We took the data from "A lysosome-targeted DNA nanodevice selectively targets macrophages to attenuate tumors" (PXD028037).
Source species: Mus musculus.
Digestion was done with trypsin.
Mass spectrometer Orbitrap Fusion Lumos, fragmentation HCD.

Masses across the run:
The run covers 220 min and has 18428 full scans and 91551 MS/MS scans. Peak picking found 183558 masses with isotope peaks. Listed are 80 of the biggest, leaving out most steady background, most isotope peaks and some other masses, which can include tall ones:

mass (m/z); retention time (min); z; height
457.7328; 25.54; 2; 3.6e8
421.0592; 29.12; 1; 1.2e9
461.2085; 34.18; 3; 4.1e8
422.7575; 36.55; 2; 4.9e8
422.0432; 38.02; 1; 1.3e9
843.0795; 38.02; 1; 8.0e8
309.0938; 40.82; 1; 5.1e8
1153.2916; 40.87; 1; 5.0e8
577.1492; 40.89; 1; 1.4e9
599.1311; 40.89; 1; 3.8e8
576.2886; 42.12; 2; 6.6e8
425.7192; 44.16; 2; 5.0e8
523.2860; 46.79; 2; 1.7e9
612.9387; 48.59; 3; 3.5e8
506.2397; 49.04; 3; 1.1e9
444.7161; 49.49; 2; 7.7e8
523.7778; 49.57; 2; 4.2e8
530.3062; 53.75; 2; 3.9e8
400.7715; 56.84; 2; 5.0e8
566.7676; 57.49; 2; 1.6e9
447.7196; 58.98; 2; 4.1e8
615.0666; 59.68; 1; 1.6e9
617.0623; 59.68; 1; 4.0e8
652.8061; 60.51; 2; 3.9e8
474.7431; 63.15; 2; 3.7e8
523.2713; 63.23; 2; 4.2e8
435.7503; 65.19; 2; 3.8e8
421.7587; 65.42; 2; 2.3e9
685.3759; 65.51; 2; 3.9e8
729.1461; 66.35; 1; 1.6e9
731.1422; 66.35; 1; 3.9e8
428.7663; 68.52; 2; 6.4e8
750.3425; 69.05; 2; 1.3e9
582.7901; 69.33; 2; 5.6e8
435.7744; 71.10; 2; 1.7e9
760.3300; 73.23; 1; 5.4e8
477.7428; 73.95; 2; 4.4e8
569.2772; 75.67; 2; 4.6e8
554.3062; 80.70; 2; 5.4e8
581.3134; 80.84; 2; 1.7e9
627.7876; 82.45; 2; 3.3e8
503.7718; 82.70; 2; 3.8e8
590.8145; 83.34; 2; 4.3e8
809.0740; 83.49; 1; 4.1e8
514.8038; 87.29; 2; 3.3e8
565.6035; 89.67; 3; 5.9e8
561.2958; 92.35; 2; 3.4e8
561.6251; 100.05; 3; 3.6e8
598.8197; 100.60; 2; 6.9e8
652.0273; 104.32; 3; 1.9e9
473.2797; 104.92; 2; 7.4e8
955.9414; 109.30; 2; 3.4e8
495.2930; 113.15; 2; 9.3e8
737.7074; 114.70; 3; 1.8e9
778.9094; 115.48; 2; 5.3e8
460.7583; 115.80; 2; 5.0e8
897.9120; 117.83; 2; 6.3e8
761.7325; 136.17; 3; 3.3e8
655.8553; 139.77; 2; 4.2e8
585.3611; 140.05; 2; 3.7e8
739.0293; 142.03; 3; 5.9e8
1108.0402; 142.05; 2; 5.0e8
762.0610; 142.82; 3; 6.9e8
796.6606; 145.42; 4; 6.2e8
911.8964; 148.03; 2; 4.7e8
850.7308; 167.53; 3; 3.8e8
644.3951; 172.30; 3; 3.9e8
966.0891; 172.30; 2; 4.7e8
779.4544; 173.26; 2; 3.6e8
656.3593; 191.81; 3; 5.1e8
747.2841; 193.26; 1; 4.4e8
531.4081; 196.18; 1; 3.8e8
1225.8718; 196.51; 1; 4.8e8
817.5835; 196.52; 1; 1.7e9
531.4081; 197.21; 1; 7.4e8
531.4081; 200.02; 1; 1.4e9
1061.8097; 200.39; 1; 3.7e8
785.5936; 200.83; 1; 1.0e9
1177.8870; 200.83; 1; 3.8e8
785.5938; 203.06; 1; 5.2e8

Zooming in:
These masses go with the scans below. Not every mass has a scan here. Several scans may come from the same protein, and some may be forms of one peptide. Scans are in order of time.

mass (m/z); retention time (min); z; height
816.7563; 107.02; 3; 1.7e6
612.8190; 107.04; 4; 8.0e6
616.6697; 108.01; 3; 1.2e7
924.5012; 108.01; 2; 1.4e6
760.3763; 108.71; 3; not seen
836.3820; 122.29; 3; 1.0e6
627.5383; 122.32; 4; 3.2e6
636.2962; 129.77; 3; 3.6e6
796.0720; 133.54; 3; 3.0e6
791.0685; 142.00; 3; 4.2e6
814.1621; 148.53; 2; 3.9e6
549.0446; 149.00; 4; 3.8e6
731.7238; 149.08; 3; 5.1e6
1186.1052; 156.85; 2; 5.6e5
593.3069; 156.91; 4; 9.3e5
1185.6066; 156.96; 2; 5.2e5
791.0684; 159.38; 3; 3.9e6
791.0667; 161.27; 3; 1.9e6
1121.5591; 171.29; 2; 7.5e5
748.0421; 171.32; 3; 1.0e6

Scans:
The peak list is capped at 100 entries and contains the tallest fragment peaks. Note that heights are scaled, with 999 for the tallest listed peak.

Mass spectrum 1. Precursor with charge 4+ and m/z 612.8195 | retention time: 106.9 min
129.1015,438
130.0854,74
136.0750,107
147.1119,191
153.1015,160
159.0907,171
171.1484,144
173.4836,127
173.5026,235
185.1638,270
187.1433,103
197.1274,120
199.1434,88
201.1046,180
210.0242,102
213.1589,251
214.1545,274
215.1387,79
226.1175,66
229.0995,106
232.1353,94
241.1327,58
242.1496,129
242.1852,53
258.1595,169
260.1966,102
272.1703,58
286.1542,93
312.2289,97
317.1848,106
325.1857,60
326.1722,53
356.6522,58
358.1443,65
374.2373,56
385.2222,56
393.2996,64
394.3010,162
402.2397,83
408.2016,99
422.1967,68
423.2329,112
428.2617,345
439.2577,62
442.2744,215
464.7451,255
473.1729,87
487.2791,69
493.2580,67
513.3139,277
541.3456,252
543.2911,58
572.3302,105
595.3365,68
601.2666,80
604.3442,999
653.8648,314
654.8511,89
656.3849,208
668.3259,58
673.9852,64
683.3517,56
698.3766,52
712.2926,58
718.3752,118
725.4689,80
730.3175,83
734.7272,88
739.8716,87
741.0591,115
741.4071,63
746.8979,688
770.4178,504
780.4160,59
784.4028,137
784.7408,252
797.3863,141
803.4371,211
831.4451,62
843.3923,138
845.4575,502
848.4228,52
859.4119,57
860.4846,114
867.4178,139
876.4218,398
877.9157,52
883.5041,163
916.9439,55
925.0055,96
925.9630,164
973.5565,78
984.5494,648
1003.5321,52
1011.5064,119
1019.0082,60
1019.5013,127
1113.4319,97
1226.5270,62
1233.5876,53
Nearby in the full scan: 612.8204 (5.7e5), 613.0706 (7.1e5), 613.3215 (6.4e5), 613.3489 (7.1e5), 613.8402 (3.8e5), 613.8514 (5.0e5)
Ions assigned:
mz,ion
129.1015,y1-H2O
130.0854,y1-NH3
136.0750,Imm-Y
147.1119,y1
201.1046,a2
229.0995,b2
242.1852,y2-H2O
260.1966,y2
325.1857,y8+++
356.6522,b6-H2O++
358.1443,b3
422.1967,b7++
423.2329,y7++
473.1729,b4
487.2791,y8++
572.3302,y10++
601.2666,b5
653.8648,y11++
712.2926,b6-H2O
718.3752,y12++
730.3175,b6
746.8979,y13++
784.4028,y20+++
784.7408,y20+++ 13C
803.4371,y14++
843.3923,b7
845.4575,y7
973.5565,y8
Peptide matches: {"PMEDKELLGEYGLKPQC(+57.02)TVIK": "99%"}

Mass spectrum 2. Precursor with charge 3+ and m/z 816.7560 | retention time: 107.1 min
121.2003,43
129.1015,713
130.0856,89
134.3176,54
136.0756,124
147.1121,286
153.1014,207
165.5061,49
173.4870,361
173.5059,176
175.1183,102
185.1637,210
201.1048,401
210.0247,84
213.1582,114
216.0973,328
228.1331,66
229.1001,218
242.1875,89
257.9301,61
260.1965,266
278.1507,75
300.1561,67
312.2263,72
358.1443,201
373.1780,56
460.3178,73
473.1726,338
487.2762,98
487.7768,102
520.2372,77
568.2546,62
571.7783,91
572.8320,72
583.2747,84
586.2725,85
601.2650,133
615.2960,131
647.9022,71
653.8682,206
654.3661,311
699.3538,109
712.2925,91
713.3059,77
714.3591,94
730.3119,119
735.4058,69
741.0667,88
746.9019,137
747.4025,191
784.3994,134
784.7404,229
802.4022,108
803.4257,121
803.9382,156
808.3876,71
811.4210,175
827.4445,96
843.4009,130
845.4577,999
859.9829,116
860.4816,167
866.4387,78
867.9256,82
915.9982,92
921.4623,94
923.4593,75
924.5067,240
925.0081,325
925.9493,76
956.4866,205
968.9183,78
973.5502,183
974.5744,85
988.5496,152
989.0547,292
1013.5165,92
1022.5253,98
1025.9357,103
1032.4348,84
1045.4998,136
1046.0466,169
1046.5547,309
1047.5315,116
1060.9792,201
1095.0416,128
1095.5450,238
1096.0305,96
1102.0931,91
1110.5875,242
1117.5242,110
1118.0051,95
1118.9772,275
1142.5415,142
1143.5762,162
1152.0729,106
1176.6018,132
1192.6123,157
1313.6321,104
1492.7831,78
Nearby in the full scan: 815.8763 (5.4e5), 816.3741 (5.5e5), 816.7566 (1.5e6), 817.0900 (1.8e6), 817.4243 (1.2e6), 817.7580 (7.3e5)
Same neutral mass as scan 1, at another charge and at about the same time. Shared peaks include that scan's y1, y2, y7, y8, y8++, y11++, y13++ and y14++.
Ions assigned:
mz,ion
129.1015,y1-H2O
130.0856,y1-NH3
136.0756,Imm-Y
147.1121,y1
185.1637,int. VI-CO
201.1048,a2
213.1582,int. VI
229.1001,b2
242.1875,y2-H2O
260.1965,y2
300.1561,int. LGE
358.1443,b3
460.3178,y4
473.1726,b4
487.2762,y8++
487.7768,y8++ 13C
571.7783,b10++
601.2650,b5
653.8682,y11++
654.3661,y11++ 13C
699.3538,int. PQC(+57.02)TVI
712.2925,b6-H2O
730.3119,b6
746.9019,y13++
747.4025,y13++ 13C
802.4022,b14++
803.4257,y14++
827.4445,y7-H2O
843.4009,b7
845.4577,y7
859.9829,y15++
860.4816,y15++ 13C
915.9982,y16-NH3++
924.5067,y16++
925.0081,y16++ 13C
956.4866,b8
973.5502,y8
988.5496,y17++
989.0547,y17++ 13C
1013.5165,b9
1045.4998,b18++
1046.0466,y18++
1046.5547,y18++ 13C
1095.0416,b19++
1095.5450,b19++ 13C
1110.5875,y19++
1142.5415,b10
1492.7831,y13
Peptide matches: {"PMEDKELLGEYGLKPQC(+57.02)TVIK": "99%"}

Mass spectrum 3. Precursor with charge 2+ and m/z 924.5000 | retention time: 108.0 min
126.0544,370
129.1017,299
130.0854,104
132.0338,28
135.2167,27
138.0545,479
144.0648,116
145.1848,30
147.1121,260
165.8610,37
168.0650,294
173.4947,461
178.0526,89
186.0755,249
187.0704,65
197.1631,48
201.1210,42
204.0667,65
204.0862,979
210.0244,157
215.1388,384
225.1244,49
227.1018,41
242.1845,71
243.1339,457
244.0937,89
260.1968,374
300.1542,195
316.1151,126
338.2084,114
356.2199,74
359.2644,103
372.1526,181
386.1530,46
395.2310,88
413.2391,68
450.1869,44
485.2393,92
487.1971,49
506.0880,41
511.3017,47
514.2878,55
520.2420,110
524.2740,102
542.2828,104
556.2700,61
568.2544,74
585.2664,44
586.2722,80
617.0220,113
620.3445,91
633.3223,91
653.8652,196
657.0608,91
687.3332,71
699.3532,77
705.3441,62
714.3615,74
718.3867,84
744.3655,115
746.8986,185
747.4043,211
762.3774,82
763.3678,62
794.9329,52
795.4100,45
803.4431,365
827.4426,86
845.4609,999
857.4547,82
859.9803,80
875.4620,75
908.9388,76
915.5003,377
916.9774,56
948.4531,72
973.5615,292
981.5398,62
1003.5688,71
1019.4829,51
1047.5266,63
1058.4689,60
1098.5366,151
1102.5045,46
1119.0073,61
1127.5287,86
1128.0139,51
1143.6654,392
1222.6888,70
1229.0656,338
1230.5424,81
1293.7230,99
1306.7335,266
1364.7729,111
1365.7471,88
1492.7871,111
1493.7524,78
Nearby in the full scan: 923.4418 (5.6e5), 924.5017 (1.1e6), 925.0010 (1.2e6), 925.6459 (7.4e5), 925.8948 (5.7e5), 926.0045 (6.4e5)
Against scan 2, this peptide measures about 600.26 Da lighter. The peaks in common include that scan's y2, y7, y8, y11++, y13, y13++, y14++ and y15++. Shifted by that mass: that scan's b7 to 243.1339 (b2 here), b8 to 356.2199 (b3 here), b10 to 542.2828 (b5 here).
Ions assigned:
mz,ion
129.1017,y1-H2O
130.0854,y1-NH3
147.1121,y1
187.0704,int. GE
215.1388,a2
225.1244,b2-H2O
243.1339,b2
260.1968,y2
300.1542,int. LGE
338.2084,b3-H2O
356.2199,b3
359.2644,y3
386.1530,int. PQC(+57.02)
395.2310,b4-H2O
413.2391,b4
487.1971,int. PQC(+57.02)T
514.2878,a5
524.2740,b5-H2O
542.2828,b5
620.3445,y5
653.8652,y11++
687.3332,b6-H2O
699.3532,int. PQC(+57.02)TVI
705.3441,b6
718.3867,y12++
744.3655,b7-H2O
746.8986,y13++
747.4043,y13++ 13C
762.3774,b7
794.9329,y14-NH3++
803.4431,y14++
827.4426,y7-H2O
845.4609,y7
857.4547,b8-H2O
859.9803,y15++
875.4620,b8
915.5003,p-H2O++
973.5615,y8
1143.6654,y10
1306.7335,y11
1492.7871,y13
Peptide matches: {"ELLGEYGLKPQC(+57.02)TVIK": "99%"}

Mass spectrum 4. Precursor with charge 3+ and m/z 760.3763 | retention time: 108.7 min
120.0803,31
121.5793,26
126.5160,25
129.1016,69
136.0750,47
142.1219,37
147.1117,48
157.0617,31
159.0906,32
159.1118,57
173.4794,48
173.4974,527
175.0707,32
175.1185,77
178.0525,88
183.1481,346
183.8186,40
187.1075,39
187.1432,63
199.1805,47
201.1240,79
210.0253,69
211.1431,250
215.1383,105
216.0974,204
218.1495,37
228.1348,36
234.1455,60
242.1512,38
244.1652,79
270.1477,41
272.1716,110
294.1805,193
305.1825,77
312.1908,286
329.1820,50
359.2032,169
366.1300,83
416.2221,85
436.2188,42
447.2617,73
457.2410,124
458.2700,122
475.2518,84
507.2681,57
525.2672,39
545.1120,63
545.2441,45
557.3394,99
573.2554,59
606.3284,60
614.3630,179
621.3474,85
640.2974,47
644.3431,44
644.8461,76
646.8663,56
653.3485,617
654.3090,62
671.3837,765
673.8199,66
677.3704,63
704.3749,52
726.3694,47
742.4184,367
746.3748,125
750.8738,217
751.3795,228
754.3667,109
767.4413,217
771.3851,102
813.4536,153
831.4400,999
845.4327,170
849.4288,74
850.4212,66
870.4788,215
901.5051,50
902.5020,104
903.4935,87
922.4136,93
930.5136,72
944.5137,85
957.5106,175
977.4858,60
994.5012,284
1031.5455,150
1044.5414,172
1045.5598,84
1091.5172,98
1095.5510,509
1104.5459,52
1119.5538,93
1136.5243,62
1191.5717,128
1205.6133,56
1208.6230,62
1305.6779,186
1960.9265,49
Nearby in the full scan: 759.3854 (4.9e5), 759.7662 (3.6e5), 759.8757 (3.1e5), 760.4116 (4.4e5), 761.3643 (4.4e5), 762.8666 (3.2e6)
Ions assigned:
mz,ion
136.0750,Imm-Y
175.1185,y1
201.1240,a2
216.0974,int. SGA
272.1716,y2
329.1820,int. NTL
359.2032,y3
366.1300,int. SYD
458.2700,y4
557.3394,y5
614.3630,y6
654.3090,b6-H2O
671.3837,y7
742.4184,y8
754.3667,p-H2O+++
771.3851,b7
813.4536,y9
870.4788,y10
957.5106,y11
1044.5414,y12
Peptide matches: {"VEDNTLVSYDVSSGAAGGVVSPR": "99%"}

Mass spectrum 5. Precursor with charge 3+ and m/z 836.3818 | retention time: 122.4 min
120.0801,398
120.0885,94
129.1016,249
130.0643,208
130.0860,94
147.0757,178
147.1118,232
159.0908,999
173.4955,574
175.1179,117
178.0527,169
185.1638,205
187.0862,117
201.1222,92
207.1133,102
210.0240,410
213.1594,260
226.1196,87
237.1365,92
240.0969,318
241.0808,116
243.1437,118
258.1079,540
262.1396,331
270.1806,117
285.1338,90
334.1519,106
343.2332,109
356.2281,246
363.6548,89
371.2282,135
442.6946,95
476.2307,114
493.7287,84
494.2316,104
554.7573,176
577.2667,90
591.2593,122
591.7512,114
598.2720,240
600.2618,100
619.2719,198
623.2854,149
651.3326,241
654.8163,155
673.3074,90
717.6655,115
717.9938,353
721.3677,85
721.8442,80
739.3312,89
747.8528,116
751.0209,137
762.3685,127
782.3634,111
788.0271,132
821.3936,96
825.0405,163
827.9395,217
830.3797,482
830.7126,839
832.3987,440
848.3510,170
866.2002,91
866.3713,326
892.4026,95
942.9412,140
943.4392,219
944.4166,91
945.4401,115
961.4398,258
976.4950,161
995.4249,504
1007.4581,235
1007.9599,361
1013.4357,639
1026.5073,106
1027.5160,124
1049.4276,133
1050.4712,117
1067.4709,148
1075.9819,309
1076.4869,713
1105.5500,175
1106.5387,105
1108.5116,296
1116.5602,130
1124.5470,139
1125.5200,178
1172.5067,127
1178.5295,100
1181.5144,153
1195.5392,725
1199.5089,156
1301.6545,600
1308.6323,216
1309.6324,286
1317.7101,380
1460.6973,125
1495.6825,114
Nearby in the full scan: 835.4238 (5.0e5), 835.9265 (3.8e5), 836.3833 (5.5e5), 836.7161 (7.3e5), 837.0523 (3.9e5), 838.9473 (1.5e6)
Ions assigned:
mz,ion
120.0801,Imm-F
129.1016,y1-H2O
130.0860,y1-NH3
147.1118,y1
159.0908,Imm-W
187.0862,y3-H2O++
201.1222,int. LS
237.1365,int. VH
240.0969,b2-H2O
241.0808,b2-NH3
258.1079,b2
262.1396,y2
476.2307,b4-H2O
494.2316,b4
554.7573,y9++
591.2593,b9-H2O++
591.7512,b9-NH3++
598.2720,y10++
600.2618,b9++
619.2719,y5
623.2854,b5
654.8163,y11++
739.3312,y12-NH3++
747.8528,y12++
821.3936,y13++
830.3797,p-H2O+++
830.7126,p-NH3+++
832.3987,y7
848.3510,b7-H2O
866.3713,b7
942.9412,y15++
943.4392,y8-H2O
944.4166,y8-NH3
961.4398,y8
995.4249,b8-H2O
1007.4581,y16++
1007.9599,y16++ 13C
1013.4357,b8
1050.4712,b17-NH3++
1067.4709,y17-NH3++
1075.9819,y17++
1076.4869,y17++ 13C
1108.5116,y9
1125.5200,y18++
1172.5067,b19-NH3++
1178.5295,y10-NH3
1181.5144,b9-H2O
1195.5392,y10
1199.5089,b9
1308.6323,y11
1309.6324,y11 13C
Peptide matches: {"EQVHEDQFWLSFEGRPMEDK": "99%"}

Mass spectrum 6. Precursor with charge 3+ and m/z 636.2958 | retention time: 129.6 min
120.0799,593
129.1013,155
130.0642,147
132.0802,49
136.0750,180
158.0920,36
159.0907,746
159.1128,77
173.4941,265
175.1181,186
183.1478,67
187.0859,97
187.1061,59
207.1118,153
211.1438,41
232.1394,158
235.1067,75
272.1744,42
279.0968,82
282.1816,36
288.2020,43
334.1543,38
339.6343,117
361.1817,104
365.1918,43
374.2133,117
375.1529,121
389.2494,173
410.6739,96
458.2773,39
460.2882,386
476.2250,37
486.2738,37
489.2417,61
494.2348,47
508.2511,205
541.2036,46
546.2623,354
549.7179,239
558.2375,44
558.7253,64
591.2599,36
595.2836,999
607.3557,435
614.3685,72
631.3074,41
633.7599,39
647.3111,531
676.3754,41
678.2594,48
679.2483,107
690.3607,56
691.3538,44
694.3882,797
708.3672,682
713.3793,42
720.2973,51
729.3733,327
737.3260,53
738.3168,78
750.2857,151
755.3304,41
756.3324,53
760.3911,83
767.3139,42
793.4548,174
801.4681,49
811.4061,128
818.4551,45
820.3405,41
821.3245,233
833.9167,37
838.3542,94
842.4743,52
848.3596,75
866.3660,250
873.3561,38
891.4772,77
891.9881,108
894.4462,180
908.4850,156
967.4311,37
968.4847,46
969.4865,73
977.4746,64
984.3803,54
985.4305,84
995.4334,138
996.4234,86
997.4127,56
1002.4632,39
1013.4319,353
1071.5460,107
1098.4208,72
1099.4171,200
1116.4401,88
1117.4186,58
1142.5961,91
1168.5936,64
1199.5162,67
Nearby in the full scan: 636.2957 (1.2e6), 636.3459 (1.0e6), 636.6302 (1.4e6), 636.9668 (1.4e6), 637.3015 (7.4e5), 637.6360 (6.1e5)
Relative to scan 5, this peptide measures about 600.26 Da lighter. The peaks in common include scan 5's b4, b7, b8 and b9. Moved by the same mass: scan 5's y7 to 232.1394 (y2 here), y8 to 361.1817 (y3 here), y9 to 508.2511 (y4 here), y10 to 595.2836 (y5 here), y11 to 708.3672 (y6 here).
Ions assigned:
mz,ion
120.0799,Imm-F
158.0920,y1-NH3
159.0907,Imm-W
175.1181,y1
232.1394,y2
361.1817,y3
365.1918,int. QVH
476.2250,b4-H2O
494.2348,b4
508.2511,y4
591.2599,b9-H2O++
595.2836,y5
690.3607,y6-H2O
708.3672,y6
720.2973,b6-H2O
848.3596,b7-H2O
866.3660,b7
894.4462,y7
985.4305,a8
995.4334,b8-H2O
1013.4319,b8
1199.5162,b9
Peptide matches: {"EQVHEDQFWLSFEGR": "99%"}

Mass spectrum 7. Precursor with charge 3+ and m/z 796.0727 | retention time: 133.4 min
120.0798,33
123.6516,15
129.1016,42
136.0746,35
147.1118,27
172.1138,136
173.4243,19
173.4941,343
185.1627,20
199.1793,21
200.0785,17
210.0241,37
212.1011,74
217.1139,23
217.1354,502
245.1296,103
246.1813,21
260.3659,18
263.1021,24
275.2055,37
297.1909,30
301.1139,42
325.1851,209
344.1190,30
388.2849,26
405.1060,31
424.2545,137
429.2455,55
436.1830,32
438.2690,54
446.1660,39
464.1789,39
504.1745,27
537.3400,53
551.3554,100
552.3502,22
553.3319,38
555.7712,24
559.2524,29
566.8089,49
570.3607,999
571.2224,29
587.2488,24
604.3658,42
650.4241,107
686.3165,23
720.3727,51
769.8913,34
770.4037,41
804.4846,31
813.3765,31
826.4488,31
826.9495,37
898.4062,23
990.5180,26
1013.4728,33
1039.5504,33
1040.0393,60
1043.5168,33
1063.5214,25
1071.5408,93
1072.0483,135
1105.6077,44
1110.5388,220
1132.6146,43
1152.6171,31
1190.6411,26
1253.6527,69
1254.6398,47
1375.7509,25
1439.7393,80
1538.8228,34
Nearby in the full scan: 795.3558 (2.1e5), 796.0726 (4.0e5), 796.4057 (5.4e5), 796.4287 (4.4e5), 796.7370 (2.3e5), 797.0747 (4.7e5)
Ions assigned:
mz,ion
120.0798,Imm-F
129.1016,y1-H2O
147.1118,y1
217.1354,a2
245.1296,b2
275.2055,y2
344.1190,int. GGND
388.2849,y3
571.2224,b6-NH3
604.3658,y5
720.3727,y13++
804.4846,y7
826.4488,y15++
826.9495,y15++ 13C
1071.5408,y20++
1072.0483,y20++ 13C
1253.6527,y11
1439.7393,y13
1538.8228,y14
Peptide matches: {"MLGGNDFLVSVTNSM(+15.99)TVSELKK": "90%"}

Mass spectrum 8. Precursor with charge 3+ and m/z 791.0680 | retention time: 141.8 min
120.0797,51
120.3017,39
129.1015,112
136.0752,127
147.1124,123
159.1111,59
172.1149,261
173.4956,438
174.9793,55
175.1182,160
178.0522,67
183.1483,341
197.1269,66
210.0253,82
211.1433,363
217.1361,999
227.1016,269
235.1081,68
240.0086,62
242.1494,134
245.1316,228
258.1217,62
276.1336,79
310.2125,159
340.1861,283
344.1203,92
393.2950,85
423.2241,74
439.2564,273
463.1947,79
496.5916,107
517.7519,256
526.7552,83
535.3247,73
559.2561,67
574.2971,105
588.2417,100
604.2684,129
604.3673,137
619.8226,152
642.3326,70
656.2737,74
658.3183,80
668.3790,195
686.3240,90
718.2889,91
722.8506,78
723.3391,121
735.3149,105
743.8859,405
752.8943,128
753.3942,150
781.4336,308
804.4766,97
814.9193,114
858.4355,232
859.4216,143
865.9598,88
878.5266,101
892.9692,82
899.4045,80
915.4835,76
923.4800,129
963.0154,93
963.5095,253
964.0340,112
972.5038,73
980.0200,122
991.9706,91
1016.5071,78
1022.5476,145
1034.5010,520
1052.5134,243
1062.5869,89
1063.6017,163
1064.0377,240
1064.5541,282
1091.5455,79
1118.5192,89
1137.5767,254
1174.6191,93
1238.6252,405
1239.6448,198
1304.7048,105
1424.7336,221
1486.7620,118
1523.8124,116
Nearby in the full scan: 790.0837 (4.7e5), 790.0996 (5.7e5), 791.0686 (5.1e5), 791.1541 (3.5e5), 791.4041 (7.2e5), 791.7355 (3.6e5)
Against scan 7, the neutral mass is about 15.01 Da lighter. Shared peaks include that scan's b2, y1, y5 and y7. Shifted by that mass, divided by the ion's charge: that scan's y11 to 1238.6252, y13 to 1424.7336, y14 to 1523.8124, y20++ to 1064.0377.
Ions assigned:
mz,ion
120.0797,Imm-F
129.1015,y1-H2O
147.1124,y1
217.1361,a2
245.1316,b2
344.1203,int. GGND
588.2417,b6
604.3673,y5
619.8226,y11++
718.2889,b7-NH3
735.3149,b7
753.3942,y14-H2O++
804.4766,y7
1016.5071,b10-H2O
1022.5476,y9
1034.5010,b10
1064.0377,y20++
1137.5767,y10
1238.6252,y11
1424.7336,y13
1523.8124,y14
Peptide matches: {"MLGGNDFLVSVTN(+0.98)SMTVSELKK": "98%"}

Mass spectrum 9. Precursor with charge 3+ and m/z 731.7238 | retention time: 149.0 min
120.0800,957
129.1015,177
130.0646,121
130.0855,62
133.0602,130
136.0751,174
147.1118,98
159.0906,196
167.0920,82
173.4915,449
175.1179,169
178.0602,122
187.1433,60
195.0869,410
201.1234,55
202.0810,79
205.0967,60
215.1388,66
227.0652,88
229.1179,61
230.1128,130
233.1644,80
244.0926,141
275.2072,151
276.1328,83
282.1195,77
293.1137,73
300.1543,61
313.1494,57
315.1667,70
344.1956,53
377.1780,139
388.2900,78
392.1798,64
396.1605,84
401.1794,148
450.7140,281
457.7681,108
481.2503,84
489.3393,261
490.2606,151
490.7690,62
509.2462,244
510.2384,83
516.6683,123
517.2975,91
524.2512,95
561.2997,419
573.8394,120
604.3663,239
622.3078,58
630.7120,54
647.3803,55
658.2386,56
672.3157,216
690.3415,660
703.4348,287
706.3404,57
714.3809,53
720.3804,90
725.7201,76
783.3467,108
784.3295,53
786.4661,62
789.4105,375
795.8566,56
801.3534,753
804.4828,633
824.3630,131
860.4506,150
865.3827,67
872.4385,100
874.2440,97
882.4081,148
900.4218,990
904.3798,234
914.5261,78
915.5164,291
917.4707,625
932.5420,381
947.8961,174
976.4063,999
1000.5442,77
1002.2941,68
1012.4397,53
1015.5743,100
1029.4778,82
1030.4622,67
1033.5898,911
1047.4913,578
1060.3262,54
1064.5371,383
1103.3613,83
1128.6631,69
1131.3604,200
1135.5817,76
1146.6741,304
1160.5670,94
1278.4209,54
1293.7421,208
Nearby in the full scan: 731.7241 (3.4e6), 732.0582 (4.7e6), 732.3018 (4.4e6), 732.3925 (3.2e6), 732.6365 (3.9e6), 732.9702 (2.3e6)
Ions assigned:
mz,ion
120.0800,Imm-F
129.1015,y1-H2O
130.0855,y1-NH3
136.0751,Imm-Y
147.1118,y1
167.0920,a2
187.1433,int. LT-CO
195.0869,b2
201.1234,int. TV
202.0810,int. SN
215.1388,int. LT
229.1179,int. EV
230.1128,int. TQ
275.2072,y2
282.1195,b3
293.1137,int. YE
315.1667,int. SNI
388.2900,y3
392.1798,int. YEV
396.1605,b4
401.1794,b7++
450.7140,b8++
457.7681,y8-H2O++
481.2503,a5
489.3393,y4
509.2462,b5
517.2975,y9++
524.2512,b9++
573.8394,y10++
604.3663,y5
622.3078,b11-H2O++
647.3803,y11++
672.3157,b6
703.4348,y6
725.7201,p-H2O+++
783.3467,b7-H2O
784.3295,b7-NH3
786.4661,y7-H2O
801.3534,b7
804.4828,y7
882.4081,b8-H2O
900.4218,b8
914.5261,y8-H2O
915.5164,y8-NH3
932.5420,y8
1015.5743,y9-H2O
1029.4778,b9-H2O
1030.4622,b9-NH3
1033.5898,y9
1047.4913,b9
1128.6631,y10-H2O
1146.6741,y10
1160.5670,b10
1293.7421,y11
Peptide matches: {"GHSNIYEVFLTQTVDTLKK": "99%"}

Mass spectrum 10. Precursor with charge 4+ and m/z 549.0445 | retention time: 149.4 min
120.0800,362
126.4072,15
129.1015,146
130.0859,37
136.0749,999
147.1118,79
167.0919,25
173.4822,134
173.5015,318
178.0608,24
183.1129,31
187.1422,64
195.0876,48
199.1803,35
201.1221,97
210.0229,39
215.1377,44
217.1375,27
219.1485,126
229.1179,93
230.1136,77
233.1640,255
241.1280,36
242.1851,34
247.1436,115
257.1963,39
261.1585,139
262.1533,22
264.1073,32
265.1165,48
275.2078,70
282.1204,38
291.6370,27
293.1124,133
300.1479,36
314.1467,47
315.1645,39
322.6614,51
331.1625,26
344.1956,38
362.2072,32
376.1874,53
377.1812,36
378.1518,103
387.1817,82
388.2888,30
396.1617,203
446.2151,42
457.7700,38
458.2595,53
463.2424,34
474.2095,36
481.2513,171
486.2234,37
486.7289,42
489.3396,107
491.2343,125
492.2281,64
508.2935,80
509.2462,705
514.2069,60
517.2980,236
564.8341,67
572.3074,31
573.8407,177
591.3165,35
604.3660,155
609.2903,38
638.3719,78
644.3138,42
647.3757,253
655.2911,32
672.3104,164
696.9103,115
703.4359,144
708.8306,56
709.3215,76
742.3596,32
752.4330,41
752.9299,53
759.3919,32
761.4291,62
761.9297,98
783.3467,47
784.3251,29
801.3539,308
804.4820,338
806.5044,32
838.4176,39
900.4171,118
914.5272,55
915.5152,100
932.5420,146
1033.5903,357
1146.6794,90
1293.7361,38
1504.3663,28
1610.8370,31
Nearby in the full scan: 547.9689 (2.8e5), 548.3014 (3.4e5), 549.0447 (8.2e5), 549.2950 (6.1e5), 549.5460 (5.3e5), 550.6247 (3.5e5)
The same neutral mass as scan 9, at another charge and at about the same time. The peaks in common include scan 9's y7, y8, y9, y9++, y10, y10++, y11 and y11++.
Ions assigned:
mz,ion
120.0800,Imm-F
129.1015,y1-H2O
130.0859,y1-NH3
136.0749,Imm-Y
147.1118,y1
167.0919,a2
183.1129,int. TV-H2O
187.1422,int. LT-CO
195.0876,b2
201.1221,int. TV
215.1377,int. LT
219.1485,int. VF-CO
229.1179,int. EV
230.1136,int. TQ
233.1640,int. FL-CO
242.1851,int. LK
247.1436,int. VF
257.1963,y2-H2O
261.1585,int. FL
264.1073,b3-H2O
265.1165,int. YE-CO
275.2078,y2
282.1204,b3
293.1124,int. YE
315.1645,int. SNI
331.1625,int. TQT
344.1956,int. FLT-H2O
362.2072,int. FLT
376.1874,int. EVF
378.1518,b4-H2O
388.2888,y3
396.1617,b4
457.7700,y8-H2O++
458.2595,y8-NH3++
481.2513,a5
489.3396,y4
491.2343,b5-H2O
508.2935,y9-H2O++
509.2462,b5
517.2980,y9++
564.8341,y10-H2O++
573.8407,y10++
604.3660,y5
638.3719,y11-H2O++
644.3138,a6
647.3757,y11++
672.3104,b6
696.9103,y12++
703.4359,y6
761.4291,y13++
761.9297,y13++ 13C
783.3467,b7-H2O
784.3251,b7-NH3
801.3539,b7
804.4820,y7
900.4171,b8
914.5272,y8-H2O
915.5152,y8-NH3
932.5420,y8
1033.5903,y9
1146.6794,y10
1293.7361,y11
Peptide matches: {"GHSNIYEVFLTQTVDTLKK": "99%"}

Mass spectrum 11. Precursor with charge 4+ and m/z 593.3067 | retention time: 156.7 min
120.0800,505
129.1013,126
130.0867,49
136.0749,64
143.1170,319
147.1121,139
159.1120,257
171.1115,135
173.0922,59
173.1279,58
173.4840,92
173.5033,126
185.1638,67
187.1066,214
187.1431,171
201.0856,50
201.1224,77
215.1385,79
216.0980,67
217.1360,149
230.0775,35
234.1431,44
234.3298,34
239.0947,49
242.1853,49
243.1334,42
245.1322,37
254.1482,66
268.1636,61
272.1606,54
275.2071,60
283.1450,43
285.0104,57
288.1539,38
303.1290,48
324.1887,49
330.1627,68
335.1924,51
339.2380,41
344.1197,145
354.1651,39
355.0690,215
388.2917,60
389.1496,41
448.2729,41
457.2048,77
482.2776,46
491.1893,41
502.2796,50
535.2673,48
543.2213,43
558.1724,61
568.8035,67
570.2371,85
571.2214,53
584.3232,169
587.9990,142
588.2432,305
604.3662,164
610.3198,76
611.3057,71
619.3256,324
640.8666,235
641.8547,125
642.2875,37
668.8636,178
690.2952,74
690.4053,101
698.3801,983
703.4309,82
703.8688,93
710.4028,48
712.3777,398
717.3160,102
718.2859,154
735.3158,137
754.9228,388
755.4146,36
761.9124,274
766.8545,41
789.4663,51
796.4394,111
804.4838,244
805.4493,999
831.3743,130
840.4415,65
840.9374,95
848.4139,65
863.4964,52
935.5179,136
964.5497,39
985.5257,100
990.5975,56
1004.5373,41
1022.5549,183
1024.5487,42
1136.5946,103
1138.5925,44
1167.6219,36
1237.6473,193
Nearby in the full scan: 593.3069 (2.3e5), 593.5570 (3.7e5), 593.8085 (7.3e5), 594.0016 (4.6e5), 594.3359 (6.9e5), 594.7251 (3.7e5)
Against scan 8, the neutral mass is about 0.98 Da lighter. The peaks in common include scan 8's b2, b6, b7, y1, y5, y7 and y9. Moved by the same mass, divided by the ion's charge: that scan's y10 to 1136.5946, y11 to 1237.6473, y11++ to 619.3256.
Ions assigned:
mz,ion
120.0800,Imm-F
129.1013,y1-H2O
130.0867,y1-NH3
147.1121,y1
217.1360,a2
245.1322,b2
275.2071,y2
288.1539,int. SVT
303.1290,int. TNS
344.1197,int. GGND
388.2917,y3
568.8035,y10++
570.2371,b6-H2O
571.2214,b6-NH3
588.2432,b6
604.3662,y5
610.3198,y11-H2O++
619.3256,y11++
668.8636,y12++
703.4309,y6
703.8688,y13-NH3++
712.3777,y13++
718.2859,b7-NH3
735.3158,b7
761.9124,y14++
804.4838,y7
831.3743,b8-NH3
935.5179,y8
1004.5373,y9-H2O
1022.5549,y9
1136.5946,y10
1237.6473,y11
Peptide matches: {"MLGGNDFLVSVTNSMTVSELKK": "99%"}

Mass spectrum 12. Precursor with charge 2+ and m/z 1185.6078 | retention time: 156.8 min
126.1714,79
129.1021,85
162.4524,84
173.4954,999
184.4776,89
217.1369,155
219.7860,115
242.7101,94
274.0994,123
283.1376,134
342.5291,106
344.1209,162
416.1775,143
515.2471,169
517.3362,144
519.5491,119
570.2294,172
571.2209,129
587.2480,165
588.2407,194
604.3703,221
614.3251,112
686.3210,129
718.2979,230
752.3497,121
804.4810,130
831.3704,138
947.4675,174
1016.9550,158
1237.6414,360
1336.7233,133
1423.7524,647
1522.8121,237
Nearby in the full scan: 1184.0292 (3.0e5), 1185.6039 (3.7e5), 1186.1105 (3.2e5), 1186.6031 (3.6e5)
The same neutral mass as scan 11, at another charge and at about the same time. The peaks in common include scan 11's b6, y5, y7 and y11.
Ions assigned:
mz,ion
129.1021,y1-H2O
217.1369,a2
344.1209,int. GGND
517.3362,y4
570.2294,b6-H2O
571.2209,b6-NH3
588.2407,b6
604.3703,y5
718.2979,b7-NH3
804.4810,y7
831.3704,b8-NH3
947.4675,b9
1237.6414,y11
1336.7233,y12
1423.7524,y13
1522.8121,y14
Peptide matches: {"MLGGNDFLVSVTNSMTVSELKK": "90%"}

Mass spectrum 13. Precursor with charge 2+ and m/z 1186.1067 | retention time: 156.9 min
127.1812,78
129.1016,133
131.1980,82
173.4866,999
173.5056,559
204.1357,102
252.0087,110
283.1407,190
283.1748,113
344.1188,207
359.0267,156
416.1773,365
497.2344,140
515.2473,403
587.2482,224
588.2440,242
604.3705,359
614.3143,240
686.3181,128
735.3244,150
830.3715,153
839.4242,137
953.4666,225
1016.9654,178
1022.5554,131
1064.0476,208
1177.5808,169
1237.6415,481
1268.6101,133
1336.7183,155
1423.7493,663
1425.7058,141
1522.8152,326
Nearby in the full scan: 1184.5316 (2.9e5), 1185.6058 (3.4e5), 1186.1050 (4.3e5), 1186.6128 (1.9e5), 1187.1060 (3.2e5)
Ions assigned:
mz,ion
129.1016,y1-H2O
344.1188,int. GGND
588.2440,b6
604.3705,y5
735.3244,b7
1022.5554,y9
1237.6415,y11
1336.7183,y12
1423.7493,y13
1522.8152,y14
Peptide matches: {"MLGGNDFLVSVTNSMTVSELKK via the M+1 peak": "90%"}

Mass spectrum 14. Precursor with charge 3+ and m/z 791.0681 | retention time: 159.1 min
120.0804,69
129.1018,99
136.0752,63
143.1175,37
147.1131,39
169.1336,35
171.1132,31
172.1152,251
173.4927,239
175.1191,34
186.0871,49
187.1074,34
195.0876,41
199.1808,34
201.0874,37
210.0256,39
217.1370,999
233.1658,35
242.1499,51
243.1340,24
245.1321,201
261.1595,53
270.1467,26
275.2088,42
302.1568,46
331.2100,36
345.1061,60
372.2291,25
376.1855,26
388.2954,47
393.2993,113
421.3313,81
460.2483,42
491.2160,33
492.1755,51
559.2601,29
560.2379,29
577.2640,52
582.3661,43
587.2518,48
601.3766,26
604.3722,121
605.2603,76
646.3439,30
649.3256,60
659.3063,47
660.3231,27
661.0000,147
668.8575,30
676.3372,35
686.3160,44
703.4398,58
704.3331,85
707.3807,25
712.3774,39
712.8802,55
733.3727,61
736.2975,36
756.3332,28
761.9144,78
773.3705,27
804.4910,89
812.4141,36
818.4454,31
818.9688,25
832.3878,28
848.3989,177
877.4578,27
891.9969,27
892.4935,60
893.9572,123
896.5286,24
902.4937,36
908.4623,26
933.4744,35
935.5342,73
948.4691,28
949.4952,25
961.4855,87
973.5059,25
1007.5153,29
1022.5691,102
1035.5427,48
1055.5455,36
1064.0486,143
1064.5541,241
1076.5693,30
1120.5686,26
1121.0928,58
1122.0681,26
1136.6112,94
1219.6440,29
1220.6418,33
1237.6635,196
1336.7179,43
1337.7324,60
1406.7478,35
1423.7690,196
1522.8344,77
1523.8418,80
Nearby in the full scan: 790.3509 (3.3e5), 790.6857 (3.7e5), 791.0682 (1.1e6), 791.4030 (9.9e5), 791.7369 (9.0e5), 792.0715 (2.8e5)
Same precursor as scan 8, but 17 min later. A modification may sit on another residue here, which would move the fragments between the two sites. Shared peaks include scan 8's b2, y1, y5, y7, y9 and y20++.
Ions assigned:
mz,ion
120.0804,Imm-F
129.1018,y1-H2O
143.1175,int. LG-CO
147.1131,y1
171.1132,int. LG
187.1074,int. VS
217.1370,a2
243.1340,int. EL
245.1321,b2
275.2088,y2
302.1568,b3
345.1061,int. GGN(+0.98)D
388.2954,y3
491.2160,int. N(+0.98)DFL
604.3722,y5
668.8575,y12++
703.4398,y6
712.3774,y13++
712.8802,y13++ 13C
736.2975,b7
761.9144,y14++
804.4910,y7
818.4454,y15++
891.9969,y16++
935.5342,y8
948.4691,b9
949.4952,y17++
1022.5691,y9
1035.5427,y19++
1055.5455,y20-NH3++
1064.0486,y20++
1064.5541,y20++ 13C
1120.5686,y21++
1136.6112,y10
1219.6440,y11-H2O
1220.6418,y11-NH3
1237.6635,y11
1336.7179,y12
1337.7324,y12 13C
1406.7478,y13-NH3
1423.7690,y13
1522.8344,y14
1523.8418,y14 13C
Peptide matches: {"MLGGN(+0.98)DFLVSVTNSMTVSELKK": "95%"}

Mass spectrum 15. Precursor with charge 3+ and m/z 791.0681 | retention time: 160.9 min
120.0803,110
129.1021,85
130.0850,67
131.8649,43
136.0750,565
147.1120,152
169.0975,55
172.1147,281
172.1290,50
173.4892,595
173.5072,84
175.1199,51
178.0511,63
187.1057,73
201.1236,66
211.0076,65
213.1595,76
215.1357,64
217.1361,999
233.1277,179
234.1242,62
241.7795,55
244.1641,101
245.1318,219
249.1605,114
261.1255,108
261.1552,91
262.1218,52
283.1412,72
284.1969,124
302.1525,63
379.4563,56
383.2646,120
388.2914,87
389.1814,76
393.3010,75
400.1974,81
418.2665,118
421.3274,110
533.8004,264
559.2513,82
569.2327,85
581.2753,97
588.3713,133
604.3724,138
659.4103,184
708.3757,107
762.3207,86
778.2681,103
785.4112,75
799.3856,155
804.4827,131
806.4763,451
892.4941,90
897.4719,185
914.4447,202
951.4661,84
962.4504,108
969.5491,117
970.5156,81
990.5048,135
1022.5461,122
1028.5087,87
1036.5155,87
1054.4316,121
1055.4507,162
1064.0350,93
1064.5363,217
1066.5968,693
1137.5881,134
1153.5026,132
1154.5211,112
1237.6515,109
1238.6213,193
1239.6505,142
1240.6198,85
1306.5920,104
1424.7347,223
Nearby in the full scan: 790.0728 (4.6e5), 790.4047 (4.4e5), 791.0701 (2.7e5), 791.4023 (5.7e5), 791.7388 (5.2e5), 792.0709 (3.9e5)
Same precursor as scan 14, but 2 min later. A modification may sit on another residue here, which would move the fragments between the two sites. The peaks in common include that scan's b2, b3, y1, y3, y5, y7, y9 and y20++.
Ions assigned:
mz,ion
120.0803,Imm-F
129.1021,y1-H2O
130.0850,y1-NH3
147.1120,y1
217.1361,a2
245.1318,b2
302.1525,b3
388.2914,y3
604.3724,y5
804.4827,y7
892.4941,y16++
1022.5461,y9
1064.0350,y20++
1064.5363,y20++ 13C
1137.5881,y10
1238.6213,y11
1424.7347,y13
Peptide matches: {"MLGGNDFLVSVTN(+0.98)SMTVSELKK": "98%"}

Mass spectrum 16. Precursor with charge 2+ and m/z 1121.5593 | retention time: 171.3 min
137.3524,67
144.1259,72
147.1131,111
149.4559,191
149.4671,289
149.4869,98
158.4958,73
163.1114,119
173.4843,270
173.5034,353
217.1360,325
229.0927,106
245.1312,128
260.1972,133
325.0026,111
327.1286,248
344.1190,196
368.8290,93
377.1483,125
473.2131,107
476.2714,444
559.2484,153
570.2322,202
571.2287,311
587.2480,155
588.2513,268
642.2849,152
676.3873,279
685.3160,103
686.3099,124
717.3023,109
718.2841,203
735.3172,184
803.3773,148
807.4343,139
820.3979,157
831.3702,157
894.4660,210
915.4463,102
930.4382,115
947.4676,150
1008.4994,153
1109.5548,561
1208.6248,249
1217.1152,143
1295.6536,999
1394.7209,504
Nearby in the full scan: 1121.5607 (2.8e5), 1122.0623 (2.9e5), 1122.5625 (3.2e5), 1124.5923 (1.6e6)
Against scan 11, the neutral mass is about 128.09 Da lighter. Shared peaks include scan 11's b2, b6, b7 and y1. Shifted by that mass: scan 11's y3 to 260.1972 (y2 here), y5 to 476.2714 (y4 here), y7 to 676.3873 (y6 here), y8 to 807.4343 (y7 here), y9 to 894.4660 (y8 here).
Ions assigned:
mz,ion
147.1131,y1
217.1360,a2
229.0927,int. GGN
245.1312,b2
260.1972,y2
344.1190,int. GGND
377.1483,int. NDF
473.2131,b5
476.2714,y4
570.2322,b6-H2O
571.2287,b6-NH3
588.2513,b6
676.3873,y6
717.3023,b7-H2O
718.2841,b7-NH3
735.3172,b7
807.4343,y7
831.3702,b8-NH3
894.4660,y8
930.4382,b9-NH3
947.4676,b9
1008.4994,y9
1109.5548,y10
1208.6248,y11
1295.6536,y12
1394.7209,y13
Peptide matches: {"MLGGNDFLVSVTNSMTVSELK": "99%"}

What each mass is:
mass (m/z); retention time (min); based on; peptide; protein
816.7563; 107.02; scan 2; PMEDKELLGEYGLKPQC(+57.02)TVIK; Isg15
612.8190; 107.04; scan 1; PMEDKELLGEYGLKPQC(+57.02)TVIK; Isg15
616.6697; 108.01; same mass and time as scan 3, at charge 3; ELLGEYGLKPQC(+57.02)TVIK; Isg15
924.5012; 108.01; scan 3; ELLGEYGLKPQC(+57.02)TVIK; Isg15
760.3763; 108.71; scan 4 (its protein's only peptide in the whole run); VEDNTLVSYDVSSGAAGGVVSPR; Stard3 (rests on one peptide)
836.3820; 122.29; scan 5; EQVHEDQFWLSFEGRPMEDK; Isg15
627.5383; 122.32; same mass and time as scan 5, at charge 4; EQVHEDQFWLSFEGRPMEDK; Isg15
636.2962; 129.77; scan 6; EQVHEDQFWLSFEGR; Isg15
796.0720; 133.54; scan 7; MLGGNDFLVSVTNSM(+15.99)TVSELKK; Isg15
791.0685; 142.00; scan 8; MLGGNDFLVSVTN(+0.98)SMTVSELKK; Isg15
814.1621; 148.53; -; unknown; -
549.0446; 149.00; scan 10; GHSNIYEVFLTQTVDTLKK; Isg15
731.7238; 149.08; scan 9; GHSNIYEVFLTQTVDTLKK; Isg15
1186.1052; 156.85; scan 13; MLGGNDFLVSVTNSMTVSELKK via the M+1 peak; Isg15
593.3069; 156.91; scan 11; MLGGNDFLVSVTNSMTVSELKK; Isg15
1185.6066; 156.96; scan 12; MLGGNDFLVSVTNSMTVSELKK; Isg15
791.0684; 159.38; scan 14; MLGGN(+0.98)DFLVSVTNSMTVSELKK; Isg15
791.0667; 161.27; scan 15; MLGGNDFLVSVTN(+0.98)SMTVSELKK; Isg15
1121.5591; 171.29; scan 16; MLGGNDFLVSVTNSMTVSELK; Isg15
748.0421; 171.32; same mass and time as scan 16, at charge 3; MLGGNDFLVSVTNSMTVSELK; Isg15

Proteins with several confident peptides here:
- Scans 1, 2, 3, 5, 6, 7, 8, 9, 10, 11, 12, 13, 14, 15 and 16: 7 peptides of Ubiquitin-like protein ISG15 (Isg15, Q64339). These scans cover residues 9-30, 89-107 and 113-148 of its 161 residues.